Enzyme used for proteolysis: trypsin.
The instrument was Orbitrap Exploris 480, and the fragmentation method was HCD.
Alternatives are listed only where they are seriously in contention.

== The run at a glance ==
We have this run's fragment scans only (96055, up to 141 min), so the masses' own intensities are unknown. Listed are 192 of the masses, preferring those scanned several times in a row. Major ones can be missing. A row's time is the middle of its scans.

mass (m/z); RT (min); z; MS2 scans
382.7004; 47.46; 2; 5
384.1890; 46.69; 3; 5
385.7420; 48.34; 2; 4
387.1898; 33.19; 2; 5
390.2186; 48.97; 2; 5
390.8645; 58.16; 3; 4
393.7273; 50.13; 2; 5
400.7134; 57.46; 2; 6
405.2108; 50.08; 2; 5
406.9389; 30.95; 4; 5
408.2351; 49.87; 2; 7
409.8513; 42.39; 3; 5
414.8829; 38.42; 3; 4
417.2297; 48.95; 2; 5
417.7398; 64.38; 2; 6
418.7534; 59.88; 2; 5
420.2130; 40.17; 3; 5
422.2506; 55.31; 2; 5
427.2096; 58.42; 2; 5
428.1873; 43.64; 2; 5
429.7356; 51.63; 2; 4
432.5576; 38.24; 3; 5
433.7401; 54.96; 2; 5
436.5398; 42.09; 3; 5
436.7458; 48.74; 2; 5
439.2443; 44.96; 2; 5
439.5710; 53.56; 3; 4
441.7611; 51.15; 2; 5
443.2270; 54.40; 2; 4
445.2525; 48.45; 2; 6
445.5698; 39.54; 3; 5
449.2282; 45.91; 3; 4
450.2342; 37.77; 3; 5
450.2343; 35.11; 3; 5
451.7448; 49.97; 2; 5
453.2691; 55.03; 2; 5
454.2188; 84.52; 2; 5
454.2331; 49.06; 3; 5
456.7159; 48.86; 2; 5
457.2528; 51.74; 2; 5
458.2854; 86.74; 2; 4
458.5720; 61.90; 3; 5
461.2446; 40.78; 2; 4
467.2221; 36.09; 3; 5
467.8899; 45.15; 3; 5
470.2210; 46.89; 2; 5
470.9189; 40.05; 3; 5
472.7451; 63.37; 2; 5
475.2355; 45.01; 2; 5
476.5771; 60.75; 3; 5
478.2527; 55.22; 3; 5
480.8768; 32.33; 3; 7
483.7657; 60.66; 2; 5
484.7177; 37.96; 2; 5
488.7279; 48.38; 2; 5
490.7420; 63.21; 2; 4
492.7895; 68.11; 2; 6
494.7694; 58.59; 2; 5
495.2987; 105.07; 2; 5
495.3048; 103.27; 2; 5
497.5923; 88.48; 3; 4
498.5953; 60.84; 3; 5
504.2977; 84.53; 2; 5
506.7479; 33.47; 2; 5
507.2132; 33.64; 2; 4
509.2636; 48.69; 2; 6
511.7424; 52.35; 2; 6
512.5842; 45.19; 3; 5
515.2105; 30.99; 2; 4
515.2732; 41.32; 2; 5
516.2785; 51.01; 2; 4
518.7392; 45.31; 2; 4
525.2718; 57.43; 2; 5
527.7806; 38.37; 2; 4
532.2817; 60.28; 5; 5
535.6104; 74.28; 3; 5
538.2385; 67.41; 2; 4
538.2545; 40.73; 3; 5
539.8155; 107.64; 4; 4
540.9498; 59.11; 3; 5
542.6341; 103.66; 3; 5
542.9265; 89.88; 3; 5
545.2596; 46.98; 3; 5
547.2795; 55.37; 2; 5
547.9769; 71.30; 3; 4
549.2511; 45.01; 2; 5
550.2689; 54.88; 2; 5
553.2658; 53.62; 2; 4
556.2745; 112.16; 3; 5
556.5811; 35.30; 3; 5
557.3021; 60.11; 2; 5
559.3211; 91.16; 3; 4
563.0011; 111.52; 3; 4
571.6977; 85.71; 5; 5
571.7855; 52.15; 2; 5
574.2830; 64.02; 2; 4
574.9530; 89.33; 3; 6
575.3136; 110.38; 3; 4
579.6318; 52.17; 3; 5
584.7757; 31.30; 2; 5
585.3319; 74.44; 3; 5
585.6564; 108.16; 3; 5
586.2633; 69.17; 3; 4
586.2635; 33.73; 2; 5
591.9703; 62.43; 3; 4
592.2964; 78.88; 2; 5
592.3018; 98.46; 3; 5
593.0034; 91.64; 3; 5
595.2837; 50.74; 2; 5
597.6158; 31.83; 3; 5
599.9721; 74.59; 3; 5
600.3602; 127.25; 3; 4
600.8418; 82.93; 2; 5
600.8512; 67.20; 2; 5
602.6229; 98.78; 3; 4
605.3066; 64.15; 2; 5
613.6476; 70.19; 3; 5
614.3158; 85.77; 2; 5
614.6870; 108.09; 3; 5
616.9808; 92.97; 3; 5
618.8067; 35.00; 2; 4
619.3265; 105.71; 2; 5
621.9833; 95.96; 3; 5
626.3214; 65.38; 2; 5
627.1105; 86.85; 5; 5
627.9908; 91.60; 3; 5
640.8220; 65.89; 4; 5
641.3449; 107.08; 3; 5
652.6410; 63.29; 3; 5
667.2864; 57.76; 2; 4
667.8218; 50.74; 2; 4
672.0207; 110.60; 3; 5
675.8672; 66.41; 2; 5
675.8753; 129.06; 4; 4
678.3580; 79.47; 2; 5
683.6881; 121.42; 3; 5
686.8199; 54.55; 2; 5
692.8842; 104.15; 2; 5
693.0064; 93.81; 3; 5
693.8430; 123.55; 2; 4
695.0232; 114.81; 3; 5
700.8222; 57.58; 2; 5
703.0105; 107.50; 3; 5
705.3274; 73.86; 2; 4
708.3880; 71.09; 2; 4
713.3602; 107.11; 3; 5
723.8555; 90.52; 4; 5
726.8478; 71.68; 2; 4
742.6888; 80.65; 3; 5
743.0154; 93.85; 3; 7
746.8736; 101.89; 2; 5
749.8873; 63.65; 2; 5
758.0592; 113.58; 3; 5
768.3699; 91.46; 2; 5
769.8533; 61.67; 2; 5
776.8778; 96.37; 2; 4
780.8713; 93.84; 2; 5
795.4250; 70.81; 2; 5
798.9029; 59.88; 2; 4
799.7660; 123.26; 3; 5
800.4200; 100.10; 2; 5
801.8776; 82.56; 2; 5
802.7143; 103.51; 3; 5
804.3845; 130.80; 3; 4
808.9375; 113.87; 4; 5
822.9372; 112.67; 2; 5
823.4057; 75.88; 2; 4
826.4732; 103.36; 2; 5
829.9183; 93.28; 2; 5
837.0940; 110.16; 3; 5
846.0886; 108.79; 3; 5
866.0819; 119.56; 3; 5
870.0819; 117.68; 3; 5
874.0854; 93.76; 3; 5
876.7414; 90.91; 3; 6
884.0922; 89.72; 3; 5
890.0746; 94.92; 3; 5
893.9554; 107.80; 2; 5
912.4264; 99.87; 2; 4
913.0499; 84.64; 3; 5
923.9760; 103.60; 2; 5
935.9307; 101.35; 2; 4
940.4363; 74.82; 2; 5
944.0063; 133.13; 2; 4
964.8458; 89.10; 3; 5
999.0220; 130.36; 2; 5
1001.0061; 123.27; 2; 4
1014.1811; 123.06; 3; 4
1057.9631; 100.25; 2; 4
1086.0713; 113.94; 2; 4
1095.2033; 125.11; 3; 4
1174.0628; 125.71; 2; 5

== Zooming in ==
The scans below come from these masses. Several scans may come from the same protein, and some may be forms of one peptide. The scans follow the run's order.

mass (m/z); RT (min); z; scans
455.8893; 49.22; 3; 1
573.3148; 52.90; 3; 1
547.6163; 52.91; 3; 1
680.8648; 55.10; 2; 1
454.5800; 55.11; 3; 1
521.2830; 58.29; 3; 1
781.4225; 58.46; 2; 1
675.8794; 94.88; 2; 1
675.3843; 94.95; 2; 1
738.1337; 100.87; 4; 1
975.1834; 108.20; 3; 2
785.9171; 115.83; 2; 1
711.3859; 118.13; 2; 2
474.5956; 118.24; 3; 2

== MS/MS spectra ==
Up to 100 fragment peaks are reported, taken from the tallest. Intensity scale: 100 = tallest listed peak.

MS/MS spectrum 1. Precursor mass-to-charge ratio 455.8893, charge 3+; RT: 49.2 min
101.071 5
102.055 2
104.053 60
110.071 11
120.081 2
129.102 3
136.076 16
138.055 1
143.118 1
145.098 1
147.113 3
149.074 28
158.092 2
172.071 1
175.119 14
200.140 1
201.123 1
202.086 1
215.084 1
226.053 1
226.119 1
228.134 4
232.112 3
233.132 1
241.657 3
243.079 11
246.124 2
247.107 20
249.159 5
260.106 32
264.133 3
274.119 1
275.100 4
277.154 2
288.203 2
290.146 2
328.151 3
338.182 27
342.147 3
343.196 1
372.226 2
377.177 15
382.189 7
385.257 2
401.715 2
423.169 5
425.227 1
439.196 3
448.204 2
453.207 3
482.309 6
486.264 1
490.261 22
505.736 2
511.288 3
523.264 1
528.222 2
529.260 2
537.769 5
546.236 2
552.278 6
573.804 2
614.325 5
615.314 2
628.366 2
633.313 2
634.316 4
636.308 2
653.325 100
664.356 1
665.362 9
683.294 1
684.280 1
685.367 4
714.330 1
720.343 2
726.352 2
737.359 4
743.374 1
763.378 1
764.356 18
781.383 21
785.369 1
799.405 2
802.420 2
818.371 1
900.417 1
Proposed sequence: QYGNTHLVDYR [0.99]
Source protein: GDP-L-fucose synthase (fcl, Q1ML33, Rhizobium johnstonii)
Assigned peaks: y1 175.119, y2 338.182, y3 453.207, y4 552.278, y5 665.362, y6 802.420, y6^2 401.715, y9^2 537.769, y1-NH3 158.092, y9-NH3^2 529.260, b2-H2O 274.119, b2-NH3 275.100, b5-H2O 546.236, b6-H2O 683.294, b6-NH3 684.280, b6-H2O^2 342.147, b9-H2O^2 505.736, a1 101.071, a2 264.133, immonium H 110.071, immonium Y 136.076
Likely also present: MQYLSDR, 2+, precursor 456.72. Ions: b2 260.106, y2 290.146, y3 377.177, b3 423.169, y4 490.261, y5 653.325, y6 781.383

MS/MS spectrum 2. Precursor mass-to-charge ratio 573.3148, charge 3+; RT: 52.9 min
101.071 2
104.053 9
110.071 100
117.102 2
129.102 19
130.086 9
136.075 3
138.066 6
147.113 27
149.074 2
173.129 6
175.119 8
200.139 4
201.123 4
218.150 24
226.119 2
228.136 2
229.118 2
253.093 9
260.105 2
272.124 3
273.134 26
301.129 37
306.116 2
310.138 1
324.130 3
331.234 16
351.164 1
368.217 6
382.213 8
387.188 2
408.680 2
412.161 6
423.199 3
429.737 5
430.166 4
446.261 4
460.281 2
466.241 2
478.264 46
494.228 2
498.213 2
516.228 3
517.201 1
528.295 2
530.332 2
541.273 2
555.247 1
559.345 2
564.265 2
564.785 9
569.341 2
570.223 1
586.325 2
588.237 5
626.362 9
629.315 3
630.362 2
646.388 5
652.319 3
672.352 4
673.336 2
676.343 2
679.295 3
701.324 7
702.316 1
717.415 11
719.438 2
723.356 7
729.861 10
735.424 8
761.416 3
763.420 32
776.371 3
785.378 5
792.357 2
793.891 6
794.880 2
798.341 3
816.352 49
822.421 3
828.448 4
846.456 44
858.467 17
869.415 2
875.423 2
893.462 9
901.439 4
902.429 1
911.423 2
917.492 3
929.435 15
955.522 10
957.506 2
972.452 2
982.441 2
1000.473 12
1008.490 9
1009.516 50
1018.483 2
Proposed sequence: RLVAEGHPPDSVITAR [0.99]
Source protein: GDP-L-fucose synthase (fcl, Q1ML33, Rhizobium johnstonii)
Assigned peaks: y1 175.119, y6 646.388, y7 761.416, y8 858.467, y8^2 429.737, y9 955.522, y9^2 478.264, b5 569.341, b6 626.362, b7 763.420, b7^2 382.213, a7 735.424, PPD internal 310.138, EGH internal 324.130, immonium H 110.071
Likely also present: HYESALDIAK, 2+, precursor 573.79. Ions: y1 147.113, y2 218.150, b2 301.129, y3 331.234, y4 446.261, b4 517.201, y5 559.345, b5 588.237, b6 701.324, y7 717.415, b7 816.352, y8 846.456, b8 929.435, b9 1000.473, y9 1009.516

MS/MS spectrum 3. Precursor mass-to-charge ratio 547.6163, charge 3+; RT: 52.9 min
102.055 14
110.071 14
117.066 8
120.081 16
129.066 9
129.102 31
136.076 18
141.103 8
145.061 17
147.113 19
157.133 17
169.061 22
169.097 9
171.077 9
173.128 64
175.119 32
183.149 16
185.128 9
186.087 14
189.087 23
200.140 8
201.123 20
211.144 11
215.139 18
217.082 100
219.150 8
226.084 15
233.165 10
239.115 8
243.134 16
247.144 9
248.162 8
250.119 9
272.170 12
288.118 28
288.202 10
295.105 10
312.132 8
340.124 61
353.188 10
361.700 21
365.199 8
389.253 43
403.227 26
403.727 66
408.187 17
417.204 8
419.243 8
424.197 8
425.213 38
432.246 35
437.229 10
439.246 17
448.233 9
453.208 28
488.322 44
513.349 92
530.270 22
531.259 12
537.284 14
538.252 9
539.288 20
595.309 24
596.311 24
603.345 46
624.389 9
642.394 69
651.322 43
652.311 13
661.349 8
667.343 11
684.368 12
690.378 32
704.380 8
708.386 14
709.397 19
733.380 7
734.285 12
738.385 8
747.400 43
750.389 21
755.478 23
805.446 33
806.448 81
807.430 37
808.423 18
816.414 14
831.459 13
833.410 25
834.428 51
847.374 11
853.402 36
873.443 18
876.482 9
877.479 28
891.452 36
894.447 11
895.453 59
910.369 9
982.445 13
Proposed sequence: GQTHINVGSGSDVTIR [0.99]
Source protein: GDP-L-fucose synthase (fcl, Q1ML33, Rhizobium johnstonii)
Assigned peaks: y1 175.119, y2 288.202, y3 389.253, y4 488.322, y5 603.345, y6 690.378, y7 747.400, y8 834.428, y9 891.452, b2 186.087, b4 424.197, b6 651.322, b7 750.389, b9 894.447, y7-H2O^2 365.199, y8-H2O 816.414, y9-H2O 873.443, y9-H2O^2 437.229, b2-NH3 169.061, immonium H 110.071
Likely also present: TDAPIYPSTK, 2+, precursor 546.78. Ions: y1 147.113, b2 217.082, y2 248.162, b3 288.118, y4 432.246, y5 595.309, y7 805.446, y8 876.482

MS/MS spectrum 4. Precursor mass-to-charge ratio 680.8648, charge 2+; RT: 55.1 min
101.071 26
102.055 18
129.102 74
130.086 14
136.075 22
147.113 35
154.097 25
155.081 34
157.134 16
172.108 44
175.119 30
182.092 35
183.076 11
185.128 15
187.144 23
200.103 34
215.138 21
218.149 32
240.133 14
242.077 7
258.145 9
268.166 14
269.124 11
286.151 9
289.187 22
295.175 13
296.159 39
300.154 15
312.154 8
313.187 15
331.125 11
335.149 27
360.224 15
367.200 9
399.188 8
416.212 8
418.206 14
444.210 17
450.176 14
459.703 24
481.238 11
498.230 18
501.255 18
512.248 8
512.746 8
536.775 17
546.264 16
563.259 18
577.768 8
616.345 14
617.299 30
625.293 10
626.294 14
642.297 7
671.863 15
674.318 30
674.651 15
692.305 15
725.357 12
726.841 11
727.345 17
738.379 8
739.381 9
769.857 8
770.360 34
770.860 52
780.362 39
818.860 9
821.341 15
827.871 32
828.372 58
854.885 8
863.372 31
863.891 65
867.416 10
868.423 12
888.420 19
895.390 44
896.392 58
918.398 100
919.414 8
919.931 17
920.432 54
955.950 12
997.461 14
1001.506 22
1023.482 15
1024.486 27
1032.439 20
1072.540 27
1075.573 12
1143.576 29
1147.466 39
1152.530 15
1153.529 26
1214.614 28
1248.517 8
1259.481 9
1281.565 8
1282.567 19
Proposed sequence: ERPDQVYLAAAK [0.99]
Source protein: GDP-L-fucose synthase (fcl, Q1ML33, Rhizobium johnstonii)
Assigned peaks: y1 147.113, y2 218.149, y3 289.187, y4 360.224, y10 1075.573, y11^2 616.345, b2 286.151, b4 498.230, b5 626.294, b6 725.357, b7 888.420, b8 1001.506, b8^2 501.255, b9 1072.540, b9^2 536.775, b10 1143.576, b11 1214.614, y1-H2O 129.102, y1-NH3 130.086, b2-NH3 269.124, a1 102.055, prec-H2O^2 671.863, immonium Q 101.071, immonium Y 136.075
Likely also present: LTDNPEEIDC[Carbamidomethyl]R, 2+, precursor 681.30. Ions: y1 175.119, b2 215.138, y2 335.149, b4 444.210, y3 450.176, y4 563.259, y5 692.305, y6 821.341, y7 918.398, y8 1032.439, y9 1147.466, y10 1248.517

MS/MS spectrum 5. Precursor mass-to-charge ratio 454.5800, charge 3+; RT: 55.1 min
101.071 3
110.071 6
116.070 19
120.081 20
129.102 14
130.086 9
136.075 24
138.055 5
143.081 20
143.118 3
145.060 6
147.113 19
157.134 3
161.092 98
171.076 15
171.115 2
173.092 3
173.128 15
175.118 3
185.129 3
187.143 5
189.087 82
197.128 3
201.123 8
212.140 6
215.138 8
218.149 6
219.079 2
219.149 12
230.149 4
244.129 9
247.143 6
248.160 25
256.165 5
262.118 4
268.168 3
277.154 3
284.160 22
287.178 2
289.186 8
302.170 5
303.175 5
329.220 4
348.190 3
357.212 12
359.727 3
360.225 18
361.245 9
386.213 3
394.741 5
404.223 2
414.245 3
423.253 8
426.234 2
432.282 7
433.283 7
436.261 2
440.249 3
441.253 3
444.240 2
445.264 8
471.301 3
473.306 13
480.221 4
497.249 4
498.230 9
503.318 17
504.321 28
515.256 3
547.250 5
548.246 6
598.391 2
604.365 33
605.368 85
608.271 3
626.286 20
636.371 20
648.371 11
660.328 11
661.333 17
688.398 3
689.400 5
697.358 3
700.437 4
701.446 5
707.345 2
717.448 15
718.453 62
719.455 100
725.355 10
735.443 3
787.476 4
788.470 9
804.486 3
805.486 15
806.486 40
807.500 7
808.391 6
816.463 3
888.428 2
Proposed sequence: ERPDQVYLAAAK picked at isotope +1 [0.90]
Source protein: GDP-L-fucose synthase (fcl, Q1ML33, Rhizobium johnstonii)
Assigned peaks: y1 147.113, y2 218.149, y3 289.186, y4 360.225, y5 473.306, y6 636.371, y7 735.443, b4 498.230, b5 626.286, b6 725.355, b7 888.428, y1-H2O 129.102, y1-NH3 130.086, y2-NH3 201.123, b4-H2O 480.221, b5-H2O 608.271, b6-H2O 707.345, a6 697.358, immonium Q 101.071, immonium Y 136.075

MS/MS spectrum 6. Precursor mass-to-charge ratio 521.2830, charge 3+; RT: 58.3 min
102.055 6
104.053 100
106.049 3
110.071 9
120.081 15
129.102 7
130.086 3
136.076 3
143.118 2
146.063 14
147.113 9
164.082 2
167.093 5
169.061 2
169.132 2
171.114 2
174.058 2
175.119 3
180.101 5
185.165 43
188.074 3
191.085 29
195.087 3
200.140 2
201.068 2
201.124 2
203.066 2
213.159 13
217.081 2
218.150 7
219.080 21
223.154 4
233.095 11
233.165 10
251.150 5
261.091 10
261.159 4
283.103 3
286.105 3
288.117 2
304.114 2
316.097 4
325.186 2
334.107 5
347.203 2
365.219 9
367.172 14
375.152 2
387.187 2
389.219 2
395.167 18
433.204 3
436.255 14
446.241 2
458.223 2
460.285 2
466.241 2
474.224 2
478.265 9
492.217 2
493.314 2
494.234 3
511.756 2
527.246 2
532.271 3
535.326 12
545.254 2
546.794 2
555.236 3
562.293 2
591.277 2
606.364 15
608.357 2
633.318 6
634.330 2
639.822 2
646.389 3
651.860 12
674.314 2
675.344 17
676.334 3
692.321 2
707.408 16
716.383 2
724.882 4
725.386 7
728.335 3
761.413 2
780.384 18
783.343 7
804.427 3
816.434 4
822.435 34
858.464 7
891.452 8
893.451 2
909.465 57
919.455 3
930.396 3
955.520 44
Against scan 2, the neutral mass is about 156.10 Da lighter. Recurring here: scan 2's y1, y6, y7, y8, y9 and y9^2.
Proposed sequence: LVAEGHPPDSVITAR [0.99]
Source protein: GDP-L-fucose synthase (fcl, Q1ML33, Rhizobium johnstonii)
Assigned peaks: y1 175.119, y3 347.203, y4 460.285, y6 646.389, y7 761.413, y8 858.464, y9 955.520, y9^2 478.265, y10^2 546.794, y12^2 639.822, y13^2 675.344, y14^2 724.882, b2 213.159, a2 185.165, AEGH internal 395.167, immonium E 102.055, immonium H 110.071, y14^2 isotope 725.386
Likely also present: MSDTAVAFAK, 2+, precursor 520.76. Ions: y1 147.113, y2 218.150, b2 219.080, b3 334.107, y3 365.219, y4 436.255, y5 535.326, y6 606.364, y7 707.408, y8 822.435, y9 909.465

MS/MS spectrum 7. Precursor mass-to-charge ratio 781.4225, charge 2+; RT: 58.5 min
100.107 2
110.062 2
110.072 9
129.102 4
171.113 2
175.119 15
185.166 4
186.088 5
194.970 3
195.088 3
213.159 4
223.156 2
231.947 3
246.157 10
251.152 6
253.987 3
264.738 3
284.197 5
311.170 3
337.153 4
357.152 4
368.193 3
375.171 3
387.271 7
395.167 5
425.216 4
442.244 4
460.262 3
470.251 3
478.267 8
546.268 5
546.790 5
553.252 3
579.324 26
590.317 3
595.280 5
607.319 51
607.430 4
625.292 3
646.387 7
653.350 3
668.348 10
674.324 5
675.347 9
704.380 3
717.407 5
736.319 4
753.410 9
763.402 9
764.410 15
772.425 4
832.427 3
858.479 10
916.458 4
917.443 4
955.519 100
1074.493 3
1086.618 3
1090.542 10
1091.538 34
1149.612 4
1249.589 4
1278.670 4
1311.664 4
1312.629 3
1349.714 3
The same neutral mass as scan 6, in a different charge state and at about the same time. Recurring here: scan 6's b2, y1, y6, y8, y9, y9^2, y10^2 and y13^2.
Proposed sequence: LVAEGHPPDSVITAR [0.99]
Source protein: GDP-L-fucose synthase (fcl, Q1ML33, Rhizobium johnstonii)
Assigned peaks: y1 175.119, y2 246.157, y6 646.387, y8 858.479, y9 955.519, y9^2 478.267, y10^2 546.790, y11 1149.612, y13^2 675.347, b2 213.159, b3 284.197, b6 607.319, b7 704.380, b9 916.458, a2 185.166, a6 579.324, prec-H2O^2 772.425, VA internal 171.113, GH internal 195.088, AEGH internal 395.167, immonium H 110.072

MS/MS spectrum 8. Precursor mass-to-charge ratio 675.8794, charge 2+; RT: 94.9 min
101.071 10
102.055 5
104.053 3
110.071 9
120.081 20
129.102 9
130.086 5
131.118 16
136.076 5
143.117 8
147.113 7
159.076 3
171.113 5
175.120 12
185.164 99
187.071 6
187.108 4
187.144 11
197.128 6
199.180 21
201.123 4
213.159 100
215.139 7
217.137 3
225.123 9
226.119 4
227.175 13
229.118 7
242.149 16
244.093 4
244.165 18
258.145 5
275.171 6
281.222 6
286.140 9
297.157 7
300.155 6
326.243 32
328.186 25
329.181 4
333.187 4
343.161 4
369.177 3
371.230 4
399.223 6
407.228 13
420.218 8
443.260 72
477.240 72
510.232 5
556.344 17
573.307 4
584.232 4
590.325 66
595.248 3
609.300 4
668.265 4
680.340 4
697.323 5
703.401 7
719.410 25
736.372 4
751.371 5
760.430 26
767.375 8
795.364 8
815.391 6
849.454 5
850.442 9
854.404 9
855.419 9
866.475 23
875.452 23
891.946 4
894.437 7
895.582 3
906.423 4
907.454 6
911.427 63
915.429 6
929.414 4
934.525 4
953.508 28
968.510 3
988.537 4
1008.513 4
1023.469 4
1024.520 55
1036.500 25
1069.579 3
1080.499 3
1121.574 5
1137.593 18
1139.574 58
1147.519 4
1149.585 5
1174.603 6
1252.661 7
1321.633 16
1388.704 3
Proposed sequence: VLLLGSSC[Carbamidomethyl]IYPK picked at isotope +1 [0.99]
Source protein: GDP-L-fucose synthase (fcl, Q1ML33, Rhizobium johnstonii)
Assigned peaks: y1 147.113, y2 244.165, y3 407.228, y5 680.340, y6 767.375, y7 854.404, y8 911.427, y9 1024.520, y10 1137.593, b2 213.159, b3 326.243, y1-H2O 129.102, y1-NH3 130.086, a2 185.164, LGS internal 258.145, LLGS internal 371.230, immonium Y 136.076

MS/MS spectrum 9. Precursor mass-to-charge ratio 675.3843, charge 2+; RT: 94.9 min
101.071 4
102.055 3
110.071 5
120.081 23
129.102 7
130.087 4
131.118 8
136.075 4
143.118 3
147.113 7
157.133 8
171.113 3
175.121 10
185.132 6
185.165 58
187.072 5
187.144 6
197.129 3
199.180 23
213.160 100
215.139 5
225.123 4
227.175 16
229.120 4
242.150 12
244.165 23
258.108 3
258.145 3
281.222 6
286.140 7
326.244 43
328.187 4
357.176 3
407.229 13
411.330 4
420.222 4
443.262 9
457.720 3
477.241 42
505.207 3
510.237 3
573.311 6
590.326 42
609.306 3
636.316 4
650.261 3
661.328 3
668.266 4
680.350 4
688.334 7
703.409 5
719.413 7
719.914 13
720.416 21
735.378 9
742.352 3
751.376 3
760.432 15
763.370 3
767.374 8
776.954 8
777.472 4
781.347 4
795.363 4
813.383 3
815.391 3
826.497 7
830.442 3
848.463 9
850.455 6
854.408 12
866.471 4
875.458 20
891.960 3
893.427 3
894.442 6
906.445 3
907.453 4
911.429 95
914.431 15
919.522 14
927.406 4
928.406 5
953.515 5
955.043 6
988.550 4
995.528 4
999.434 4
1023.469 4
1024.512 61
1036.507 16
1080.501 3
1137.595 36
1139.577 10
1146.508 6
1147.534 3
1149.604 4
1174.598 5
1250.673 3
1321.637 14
Proposed sequence: VLLLGSSC[Carbamidomethyl]IYPK [0.90]
Source protein: GDP-L-fucose synthase (fcl, Q1ML33, Rhizobium johnstonii)
Assigned peaks: y1 147.113, y2 244.165, y3 407.229, y6 767.374, y7 854.408, y8 911.429, y9 1024.512, y10 1137.595, y11 1250.673, b2 213.160, b3 326.244, b8 830.442, y1-H2O 129.102, y1-NH3 130.087, a2 185.165, LG-CO internal 143.118, LG internal 171.113, LL-CO internal 199.180, LL internal 227.175, LGS internal 258.145, immonium Y 136.075
Likely also present: VLDASFYLPAQK, 2+, precursor 676.36. Ions: b3 328.187, y4 443.262, y6 719.413, y7 866.471, y8 953.515, y10 1139.577

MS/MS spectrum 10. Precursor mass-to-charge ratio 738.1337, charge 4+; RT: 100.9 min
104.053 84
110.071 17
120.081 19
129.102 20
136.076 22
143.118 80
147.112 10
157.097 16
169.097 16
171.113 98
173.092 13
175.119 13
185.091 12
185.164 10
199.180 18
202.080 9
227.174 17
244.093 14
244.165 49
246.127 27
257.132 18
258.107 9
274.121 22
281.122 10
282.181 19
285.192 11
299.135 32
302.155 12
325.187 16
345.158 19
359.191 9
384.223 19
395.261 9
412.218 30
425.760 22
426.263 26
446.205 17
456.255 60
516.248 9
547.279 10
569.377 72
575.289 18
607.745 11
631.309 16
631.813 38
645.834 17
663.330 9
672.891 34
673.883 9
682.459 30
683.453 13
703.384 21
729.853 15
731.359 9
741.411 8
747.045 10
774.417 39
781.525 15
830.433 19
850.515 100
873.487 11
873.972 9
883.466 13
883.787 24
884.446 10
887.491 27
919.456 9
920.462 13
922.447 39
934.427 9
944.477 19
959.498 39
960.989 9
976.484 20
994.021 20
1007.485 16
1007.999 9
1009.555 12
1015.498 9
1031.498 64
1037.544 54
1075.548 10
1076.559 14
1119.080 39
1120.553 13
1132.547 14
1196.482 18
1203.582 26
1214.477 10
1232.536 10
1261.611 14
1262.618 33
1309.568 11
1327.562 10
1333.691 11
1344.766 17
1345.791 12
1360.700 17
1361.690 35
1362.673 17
Proposed sequence: AVMPSNLYGVGDTYHPQNSHVIPALLR [0.90]
Source protein: GDP-L-fucose synthase (fcl, Q1ML33, Rhizobium johnstonii)
Assigned peaks: y1 175.119, y5 569.377, y5^2 285.192, y6 682.459, y7 781.525, y12 1344.766, y12^2 672.891, y13^2 741.411, y15^2 873.487, y17^2 959.498, y19^2 1037.544, y20^2 1119.080, y24^3 883.466, b2 171.113, b3 302.155, b10-NH3 1015.498, a2 143.118, PSN-H2O internal 281.122, IPA internal 282.181, PSN internal 299.135, PSNL internal 412.218, immonium M 104.053, immonium H 110.071, immonium Y 136.076
Likely also present: C[Carbamidomethyl]IATPDM[Oxidation]MPLVGR, 2+, precursor 738.85. Ions: b2 274.121, b3 345.158, b4 446.205, y9 1031.498, y10 1132.547, y11 1203.582

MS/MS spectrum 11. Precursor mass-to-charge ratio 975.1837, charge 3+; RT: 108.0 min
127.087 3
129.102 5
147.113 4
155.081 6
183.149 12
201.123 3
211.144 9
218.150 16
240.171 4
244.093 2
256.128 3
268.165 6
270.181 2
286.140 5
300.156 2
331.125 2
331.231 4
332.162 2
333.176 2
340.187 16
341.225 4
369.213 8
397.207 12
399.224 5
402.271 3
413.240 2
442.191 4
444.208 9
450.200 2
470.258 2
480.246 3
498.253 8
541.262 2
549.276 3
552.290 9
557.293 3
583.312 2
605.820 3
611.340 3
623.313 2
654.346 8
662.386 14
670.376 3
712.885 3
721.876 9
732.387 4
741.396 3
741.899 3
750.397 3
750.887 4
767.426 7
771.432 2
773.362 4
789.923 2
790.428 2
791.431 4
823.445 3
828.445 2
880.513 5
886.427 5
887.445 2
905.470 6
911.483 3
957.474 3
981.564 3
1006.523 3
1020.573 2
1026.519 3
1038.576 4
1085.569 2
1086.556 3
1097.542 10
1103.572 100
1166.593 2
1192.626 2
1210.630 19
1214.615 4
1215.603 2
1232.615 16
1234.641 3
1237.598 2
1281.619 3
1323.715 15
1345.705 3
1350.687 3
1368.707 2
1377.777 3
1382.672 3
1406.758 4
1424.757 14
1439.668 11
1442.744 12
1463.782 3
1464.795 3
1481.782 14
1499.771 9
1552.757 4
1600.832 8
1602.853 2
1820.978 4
Proposed sequence: LSDQPIKEDALLTGPLEPTNEPYAIAK [0.99]
Source protein: GDP-L-fucose synthase (fcl, Q1ML33, Rhizobium johnstonii)
Assigned peaks: y1 147.113, y2 218.150, y3 331.231, y4 402.271, y6 662.386, y7 791.431, y8 905.470, y9 1006.523, y10 1103.572, y10^2 552.290, y11 1232.615, y12 1345.705, y13 1442.744, y13^2 721.876, y14 1499.771, y14^2 750.397, y15 1600.832, b2 201.123, b4 444.208, b5 541.262, b6 654.346, b8 911.483, b9 1026.519, b10 1097.542, b10^2 549.276, b11 1210.630, b11^2 605.820, b12 1323.715, b13 1424.757, b13^2 712.885, b14 1481.782, b14^2 741.396, b15^2 789.923, b17 1820.978, y1-H2O 129.102, y10-H2O 1085.569, y10-NH3 1086.556, y11-H2O 1214.615, b11-H2O 1192.626, b13-H2O 1406.758, b14-H2O 1463.782, b14-H2O^2 732.387, GP-CO internal 127.087, GP internal 155.081, PI-CO internal 183.149, PI internal 211.144, DQ internal 244.093, TGP internal 256.128, GPL internal 268.165, DAL internal 300.156, SDQ internal 331.125, PYA internal 332.162, PLE internal 340.187, LTGP internal 369.213, GPLE internal 397.207, DALL internal 413.240, EPTN internal 442.191, PIKED internal 583.312, b14^2 isotope 741.899, b15^2 isotope 790.428, b14-H2O isotope 1464.795

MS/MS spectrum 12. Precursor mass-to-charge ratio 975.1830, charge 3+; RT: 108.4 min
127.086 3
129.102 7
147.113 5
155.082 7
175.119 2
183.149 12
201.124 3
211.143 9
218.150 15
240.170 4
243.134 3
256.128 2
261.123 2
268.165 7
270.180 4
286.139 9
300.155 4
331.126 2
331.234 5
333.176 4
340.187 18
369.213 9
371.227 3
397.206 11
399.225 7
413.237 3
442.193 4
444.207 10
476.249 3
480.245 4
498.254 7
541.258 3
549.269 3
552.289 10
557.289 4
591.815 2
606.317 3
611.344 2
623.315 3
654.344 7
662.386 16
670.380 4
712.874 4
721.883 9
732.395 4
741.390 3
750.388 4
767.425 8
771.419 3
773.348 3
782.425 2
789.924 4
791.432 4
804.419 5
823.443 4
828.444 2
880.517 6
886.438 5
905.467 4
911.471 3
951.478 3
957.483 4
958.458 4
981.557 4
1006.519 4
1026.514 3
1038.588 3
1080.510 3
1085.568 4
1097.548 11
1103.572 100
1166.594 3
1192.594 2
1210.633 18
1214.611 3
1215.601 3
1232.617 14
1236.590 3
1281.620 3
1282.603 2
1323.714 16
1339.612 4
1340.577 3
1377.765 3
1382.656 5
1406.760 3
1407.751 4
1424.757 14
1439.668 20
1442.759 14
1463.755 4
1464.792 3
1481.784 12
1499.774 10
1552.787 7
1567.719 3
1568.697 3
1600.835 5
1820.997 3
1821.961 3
The same precursor as scan 11 and at about the same time. The peaks in common include that scan's y10, y10^2, y11, y13, y13^2, y14, y14^2 and y15.
Proposed sequence: LSDQPIKEDALLTGPLEPTNEPYAIAK [0.99]
Source protein: GDP-L-fucose synthase (fcl, Q1ML33, Rhizobium johnstonii)
Assigned peaks: y1 147.113, y2 218.150, y3 331.234, y6 662.386, y7 791.432, y8 905.467, y9 1006.519, y10 1103.572, y10^2 552.289, y11 1232.617, y13 1442.759, y13^2 721.883, y14 1499.774, y14^2 750.388, y15 1600.835, b2 201.124, b4 444.207, b5 541.258, b6 654.344, b8 911.471, b9 1026.514, b10 1097.548, b10^2 549.269, b11 1210.633, b12 1323.714, b13 1424.757, b13^2 712.874, b14 1481.784, b14^2 741.390, b15^2 789.924, y1-H2O 129.102, y10-H2O 1085.568, y11-H2O 1214.611, y11-NH3 1215.601, b10-NH3 1080.510, b13-H2O 1406.760, b13-NH3 1407.751, b14-H2O 1463.755, b14-H2O^2 732.395, GP-CO internal 127.086, GP internal 155.082, PI-CO internal 183.149, PI internal 211.143, LE internal 243.134, TGP internal 256.128, PY internal 261.123, GPL internal 268.165, DAL internal 300.155, SDQ internal 331.126, PLE internal 340.187, LTGP internal 369.213, IKE internal 371.227, GPLE internal 397.206, DALL internal 413.237, EPTN internal 442.193

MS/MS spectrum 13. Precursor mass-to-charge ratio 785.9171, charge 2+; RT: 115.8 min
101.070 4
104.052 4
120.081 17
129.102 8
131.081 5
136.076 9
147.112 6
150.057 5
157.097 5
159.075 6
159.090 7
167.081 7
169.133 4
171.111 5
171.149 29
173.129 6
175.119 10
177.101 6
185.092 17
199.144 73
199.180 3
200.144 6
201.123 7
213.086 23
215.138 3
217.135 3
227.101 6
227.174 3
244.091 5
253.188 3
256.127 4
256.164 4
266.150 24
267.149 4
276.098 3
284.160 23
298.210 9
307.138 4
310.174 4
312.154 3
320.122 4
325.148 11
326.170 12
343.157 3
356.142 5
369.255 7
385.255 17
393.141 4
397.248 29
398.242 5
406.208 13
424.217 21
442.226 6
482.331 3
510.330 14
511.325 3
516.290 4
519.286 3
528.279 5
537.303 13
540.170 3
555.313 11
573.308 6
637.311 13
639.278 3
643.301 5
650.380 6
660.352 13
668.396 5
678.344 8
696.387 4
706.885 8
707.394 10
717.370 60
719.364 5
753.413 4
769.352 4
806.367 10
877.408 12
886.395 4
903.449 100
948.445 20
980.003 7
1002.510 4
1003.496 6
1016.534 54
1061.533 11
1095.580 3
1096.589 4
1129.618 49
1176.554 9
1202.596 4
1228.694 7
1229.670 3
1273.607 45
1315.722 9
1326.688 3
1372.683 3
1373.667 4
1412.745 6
Proposed sequence: SAPSVLIWGSGMPLR [0.90]
Source protein: GDP-L-fucose synthase (fcl, Q1ML33, Rhizobium johnstonii)
Assigned peaks: y1 175.119, y3 385.255, y4 516.290, y5 573.308, y6 660.352, y7 717.370, y8 903.449, y9 1016.534, y10 1129.618, y11 1228.694, y12 1315.722, y13 1412.745, y13^2 706.885, b2 159.075, b3 256.127, b4 343.157, b5 442.226, b6 555.313, b7 668.396, b4-H2O 325.148, b5-H2O 424.217, b6-H2O 537.303, b7-H2O 650.380, a2 131.081, PS-CO internal 157.097, PS-H2O internal 167.081, PS internal 185.092, LI-CO internal 199.180, LI internal 227.174, PSV-H2O internal 266.150, SGM internal 276.098, PSV internal 284.160, PSVLI internal 510.330, immonium M 104.052, immonium W 159.090

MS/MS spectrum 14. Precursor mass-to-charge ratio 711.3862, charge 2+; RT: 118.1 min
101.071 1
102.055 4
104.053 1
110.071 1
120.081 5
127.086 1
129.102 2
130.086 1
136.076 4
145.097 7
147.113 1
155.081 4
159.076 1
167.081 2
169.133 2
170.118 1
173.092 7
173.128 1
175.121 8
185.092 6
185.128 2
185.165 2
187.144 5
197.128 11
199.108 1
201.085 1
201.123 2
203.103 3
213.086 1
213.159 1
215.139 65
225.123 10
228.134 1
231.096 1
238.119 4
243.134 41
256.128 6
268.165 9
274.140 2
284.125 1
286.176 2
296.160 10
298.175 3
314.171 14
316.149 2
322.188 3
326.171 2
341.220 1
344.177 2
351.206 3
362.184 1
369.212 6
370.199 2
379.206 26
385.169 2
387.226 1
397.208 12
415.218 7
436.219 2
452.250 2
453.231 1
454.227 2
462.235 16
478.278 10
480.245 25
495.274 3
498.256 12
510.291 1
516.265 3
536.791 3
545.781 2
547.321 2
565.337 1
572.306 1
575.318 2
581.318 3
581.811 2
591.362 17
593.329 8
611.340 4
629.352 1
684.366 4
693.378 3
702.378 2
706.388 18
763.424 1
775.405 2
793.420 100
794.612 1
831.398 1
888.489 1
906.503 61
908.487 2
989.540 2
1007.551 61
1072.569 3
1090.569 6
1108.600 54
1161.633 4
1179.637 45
Proposed sequence: ELATTISDLVGFR [0.99]
Source protein: GDP-L-fucose synthase (fcl, Q1ML33, Rhizobium johnstonii)
Assigned peaks: y1 175.121, y2 322.188, y3 379.206, y4 478.278, y5 591.362, y6 706.388, y7 793.420, y8 906.503, y9 1007.551, y10 1108.600, y11 1179.637, b2 243.134, b3 314.171, b4 415.218, b5 516.265, b6 629.352, y3-NH3 362.184, y7-H2O 775.405, y8-H2O 888.489, y9-H2O 989.540, y9-H2O^2 495.274, y11-H2O 1161.633, y11-H2O^2 581.318, y11-NH3^2 581.811, b2-H2O 225.123, b3-H2O 296.160, b5-H2O 498.256, b6-H2O 611.340, a1 102.055, a2 215.139, a3 286.176, a4 387.226, prec-H2O^2 702.378, AT-CO internal 145.097, AT-H2O internal 155.081, AT internal 173.092, IS-CO internal 173.128, TT-H2O internal 185.092, LA internal 185.128, LV-CO internal 185.165, IS internal 201.123, TT internal 203.103, LV internal 213.159, ATT-H2O internal 256.128, ATT internal 274.140, ISD internal 316.149, immonium F 120.081

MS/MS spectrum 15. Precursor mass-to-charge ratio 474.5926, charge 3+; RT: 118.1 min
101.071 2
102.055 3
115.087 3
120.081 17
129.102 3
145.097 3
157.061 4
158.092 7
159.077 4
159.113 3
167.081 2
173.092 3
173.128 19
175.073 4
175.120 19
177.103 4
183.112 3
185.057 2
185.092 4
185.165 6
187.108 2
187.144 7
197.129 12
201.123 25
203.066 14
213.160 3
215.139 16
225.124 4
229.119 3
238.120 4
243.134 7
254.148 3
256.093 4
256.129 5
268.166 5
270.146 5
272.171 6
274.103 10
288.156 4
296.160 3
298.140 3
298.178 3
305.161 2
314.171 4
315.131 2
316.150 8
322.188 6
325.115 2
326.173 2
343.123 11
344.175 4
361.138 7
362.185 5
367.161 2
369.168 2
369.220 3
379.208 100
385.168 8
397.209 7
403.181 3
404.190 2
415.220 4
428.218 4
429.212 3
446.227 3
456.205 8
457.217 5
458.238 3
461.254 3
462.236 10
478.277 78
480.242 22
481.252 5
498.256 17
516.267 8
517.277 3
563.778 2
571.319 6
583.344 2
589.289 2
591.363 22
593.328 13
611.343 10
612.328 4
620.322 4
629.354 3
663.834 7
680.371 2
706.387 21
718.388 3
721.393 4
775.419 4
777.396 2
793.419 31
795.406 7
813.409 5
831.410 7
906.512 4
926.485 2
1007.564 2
The same neutral mass as scan 14, in a different charge state and at about the same time. The peaks in common include that scan's y2, y3, y4, y5, y6, y7, y8 and y9.
Proposed sequence: ELATTISDLVGFR [0.99]
Source protein: GDP-L-fucose synthase (fcl, Q1ML33, Rhizobium johnstonii)
Assigned peaks: y1 175.120, y2 322.188, y3 379.208, y4 478.277, y5 591.363, y6 706.387, y7 793.419, y7^2 397.209, y8 906.512, y9 1007.564, b2 243.134, b3 314.171, b4 415.220, b5 516.267, b6 629.354, b8 831.410, y1-NH3 158.092, y2-NH3 305.161, y3-NH3 362.185, y4-NH3 461.254, y7-H2O 775.419, b2-H2O 225.124, b3-H2O 296.160, b5-H2O 498.256, b6-H2O 611.343, b8-H2O 813.409, b9-H2O 926.485, a1 102.055, a2 215.139, AT-CO internal 145.097, AT internal 173.092, IS-CO internal 173.128, SD-CO internal 175.073, IS-H2O internal 183.112, SD-H2O internal 185.057, LV-CO internal 185.165, IS internal 201.123, SD internal 203.066, LV internal 213.160, DL internal 229.119, ISD-H2O internal 298.140, ISD internal 316.150, immonium F 120.081

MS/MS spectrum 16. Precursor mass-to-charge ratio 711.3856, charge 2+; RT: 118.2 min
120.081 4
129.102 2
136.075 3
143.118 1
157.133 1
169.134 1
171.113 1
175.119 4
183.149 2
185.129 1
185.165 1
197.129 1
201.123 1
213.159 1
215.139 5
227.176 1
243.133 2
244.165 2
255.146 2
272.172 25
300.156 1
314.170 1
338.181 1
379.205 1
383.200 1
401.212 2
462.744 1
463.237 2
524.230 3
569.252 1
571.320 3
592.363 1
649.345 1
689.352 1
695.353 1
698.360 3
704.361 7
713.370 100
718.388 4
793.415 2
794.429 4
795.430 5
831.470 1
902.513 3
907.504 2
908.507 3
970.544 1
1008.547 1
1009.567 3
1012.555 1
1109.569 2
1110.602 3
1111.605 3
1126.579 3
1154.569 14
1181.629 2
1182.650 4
The same neutral mass as scan 15, at another charge and at about the same time. The peaks in common include scan 15's b2, b3, y1, y3 and y7.
Proposed sequence: ELATTISDLVGFR [0.90]
Source protein: GDP-L-fucose synthase (fcl, Q1ML33, Rhizobium johnstonii)
Assigned peaks: y1 175.119, y3 379.205, y7 793.415, b2 243.133, b3 314.170, y6-NH3 689.352, b7-H2O 698.360, a2 215.139, immonium F 120.081

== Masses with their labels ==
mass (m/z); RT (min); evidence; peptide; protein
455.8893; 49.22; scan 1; QYGNTHLVDYR; fcl
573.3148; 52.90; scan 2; RLVAEGHPPDSVITAR; fcl
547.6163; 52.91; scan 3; GQTHINVGSGSDVTIR; fcl
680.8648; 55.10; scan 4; ERPDQVYLAAAK; fcl
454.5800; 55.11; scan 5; ERPDQVYLAAAK picked at isotope +1; fcl
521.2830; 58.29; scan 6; LVAEGHPPDSVITAR; fcl
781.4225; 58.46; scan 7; LVAEGHPPDSVITAR; fcl
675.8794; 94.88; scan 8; VLLLGSSC[Carbamidomethyl]IYPK picked at isotope +1; fcl
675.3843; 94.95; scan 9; VLLLGSSC[Carbamidomethyl]IYPK; fcl
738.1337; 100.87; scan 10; AVMPSNLYGVGDTYHPQNSHVIPALLR; fcl
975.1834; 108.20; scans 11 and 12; LSDQPIKEDALLTGPLEPTNEPYAIAK; fcl
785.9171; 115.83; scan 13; SAPSVLIWGSGMPLR; fcl
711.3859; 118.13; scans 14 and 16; ELATTISDLVGFR; fcl
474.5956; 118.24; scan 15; ELATTISDLVGFR; fcl

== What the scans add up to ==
- Scans 1, 2, 3, 4, 5, 6, 7, 8, 9, 10, 11, 12, 13, 14, 15 and 16: 10 peptides of GDP-L-fucose synthase (fcl, Q1ML33, Rhizobium johnstonii). These scans cover residues 23-38, 57-68, 105-143, 156-193, 202-216 and 246-274 of its 326 residues.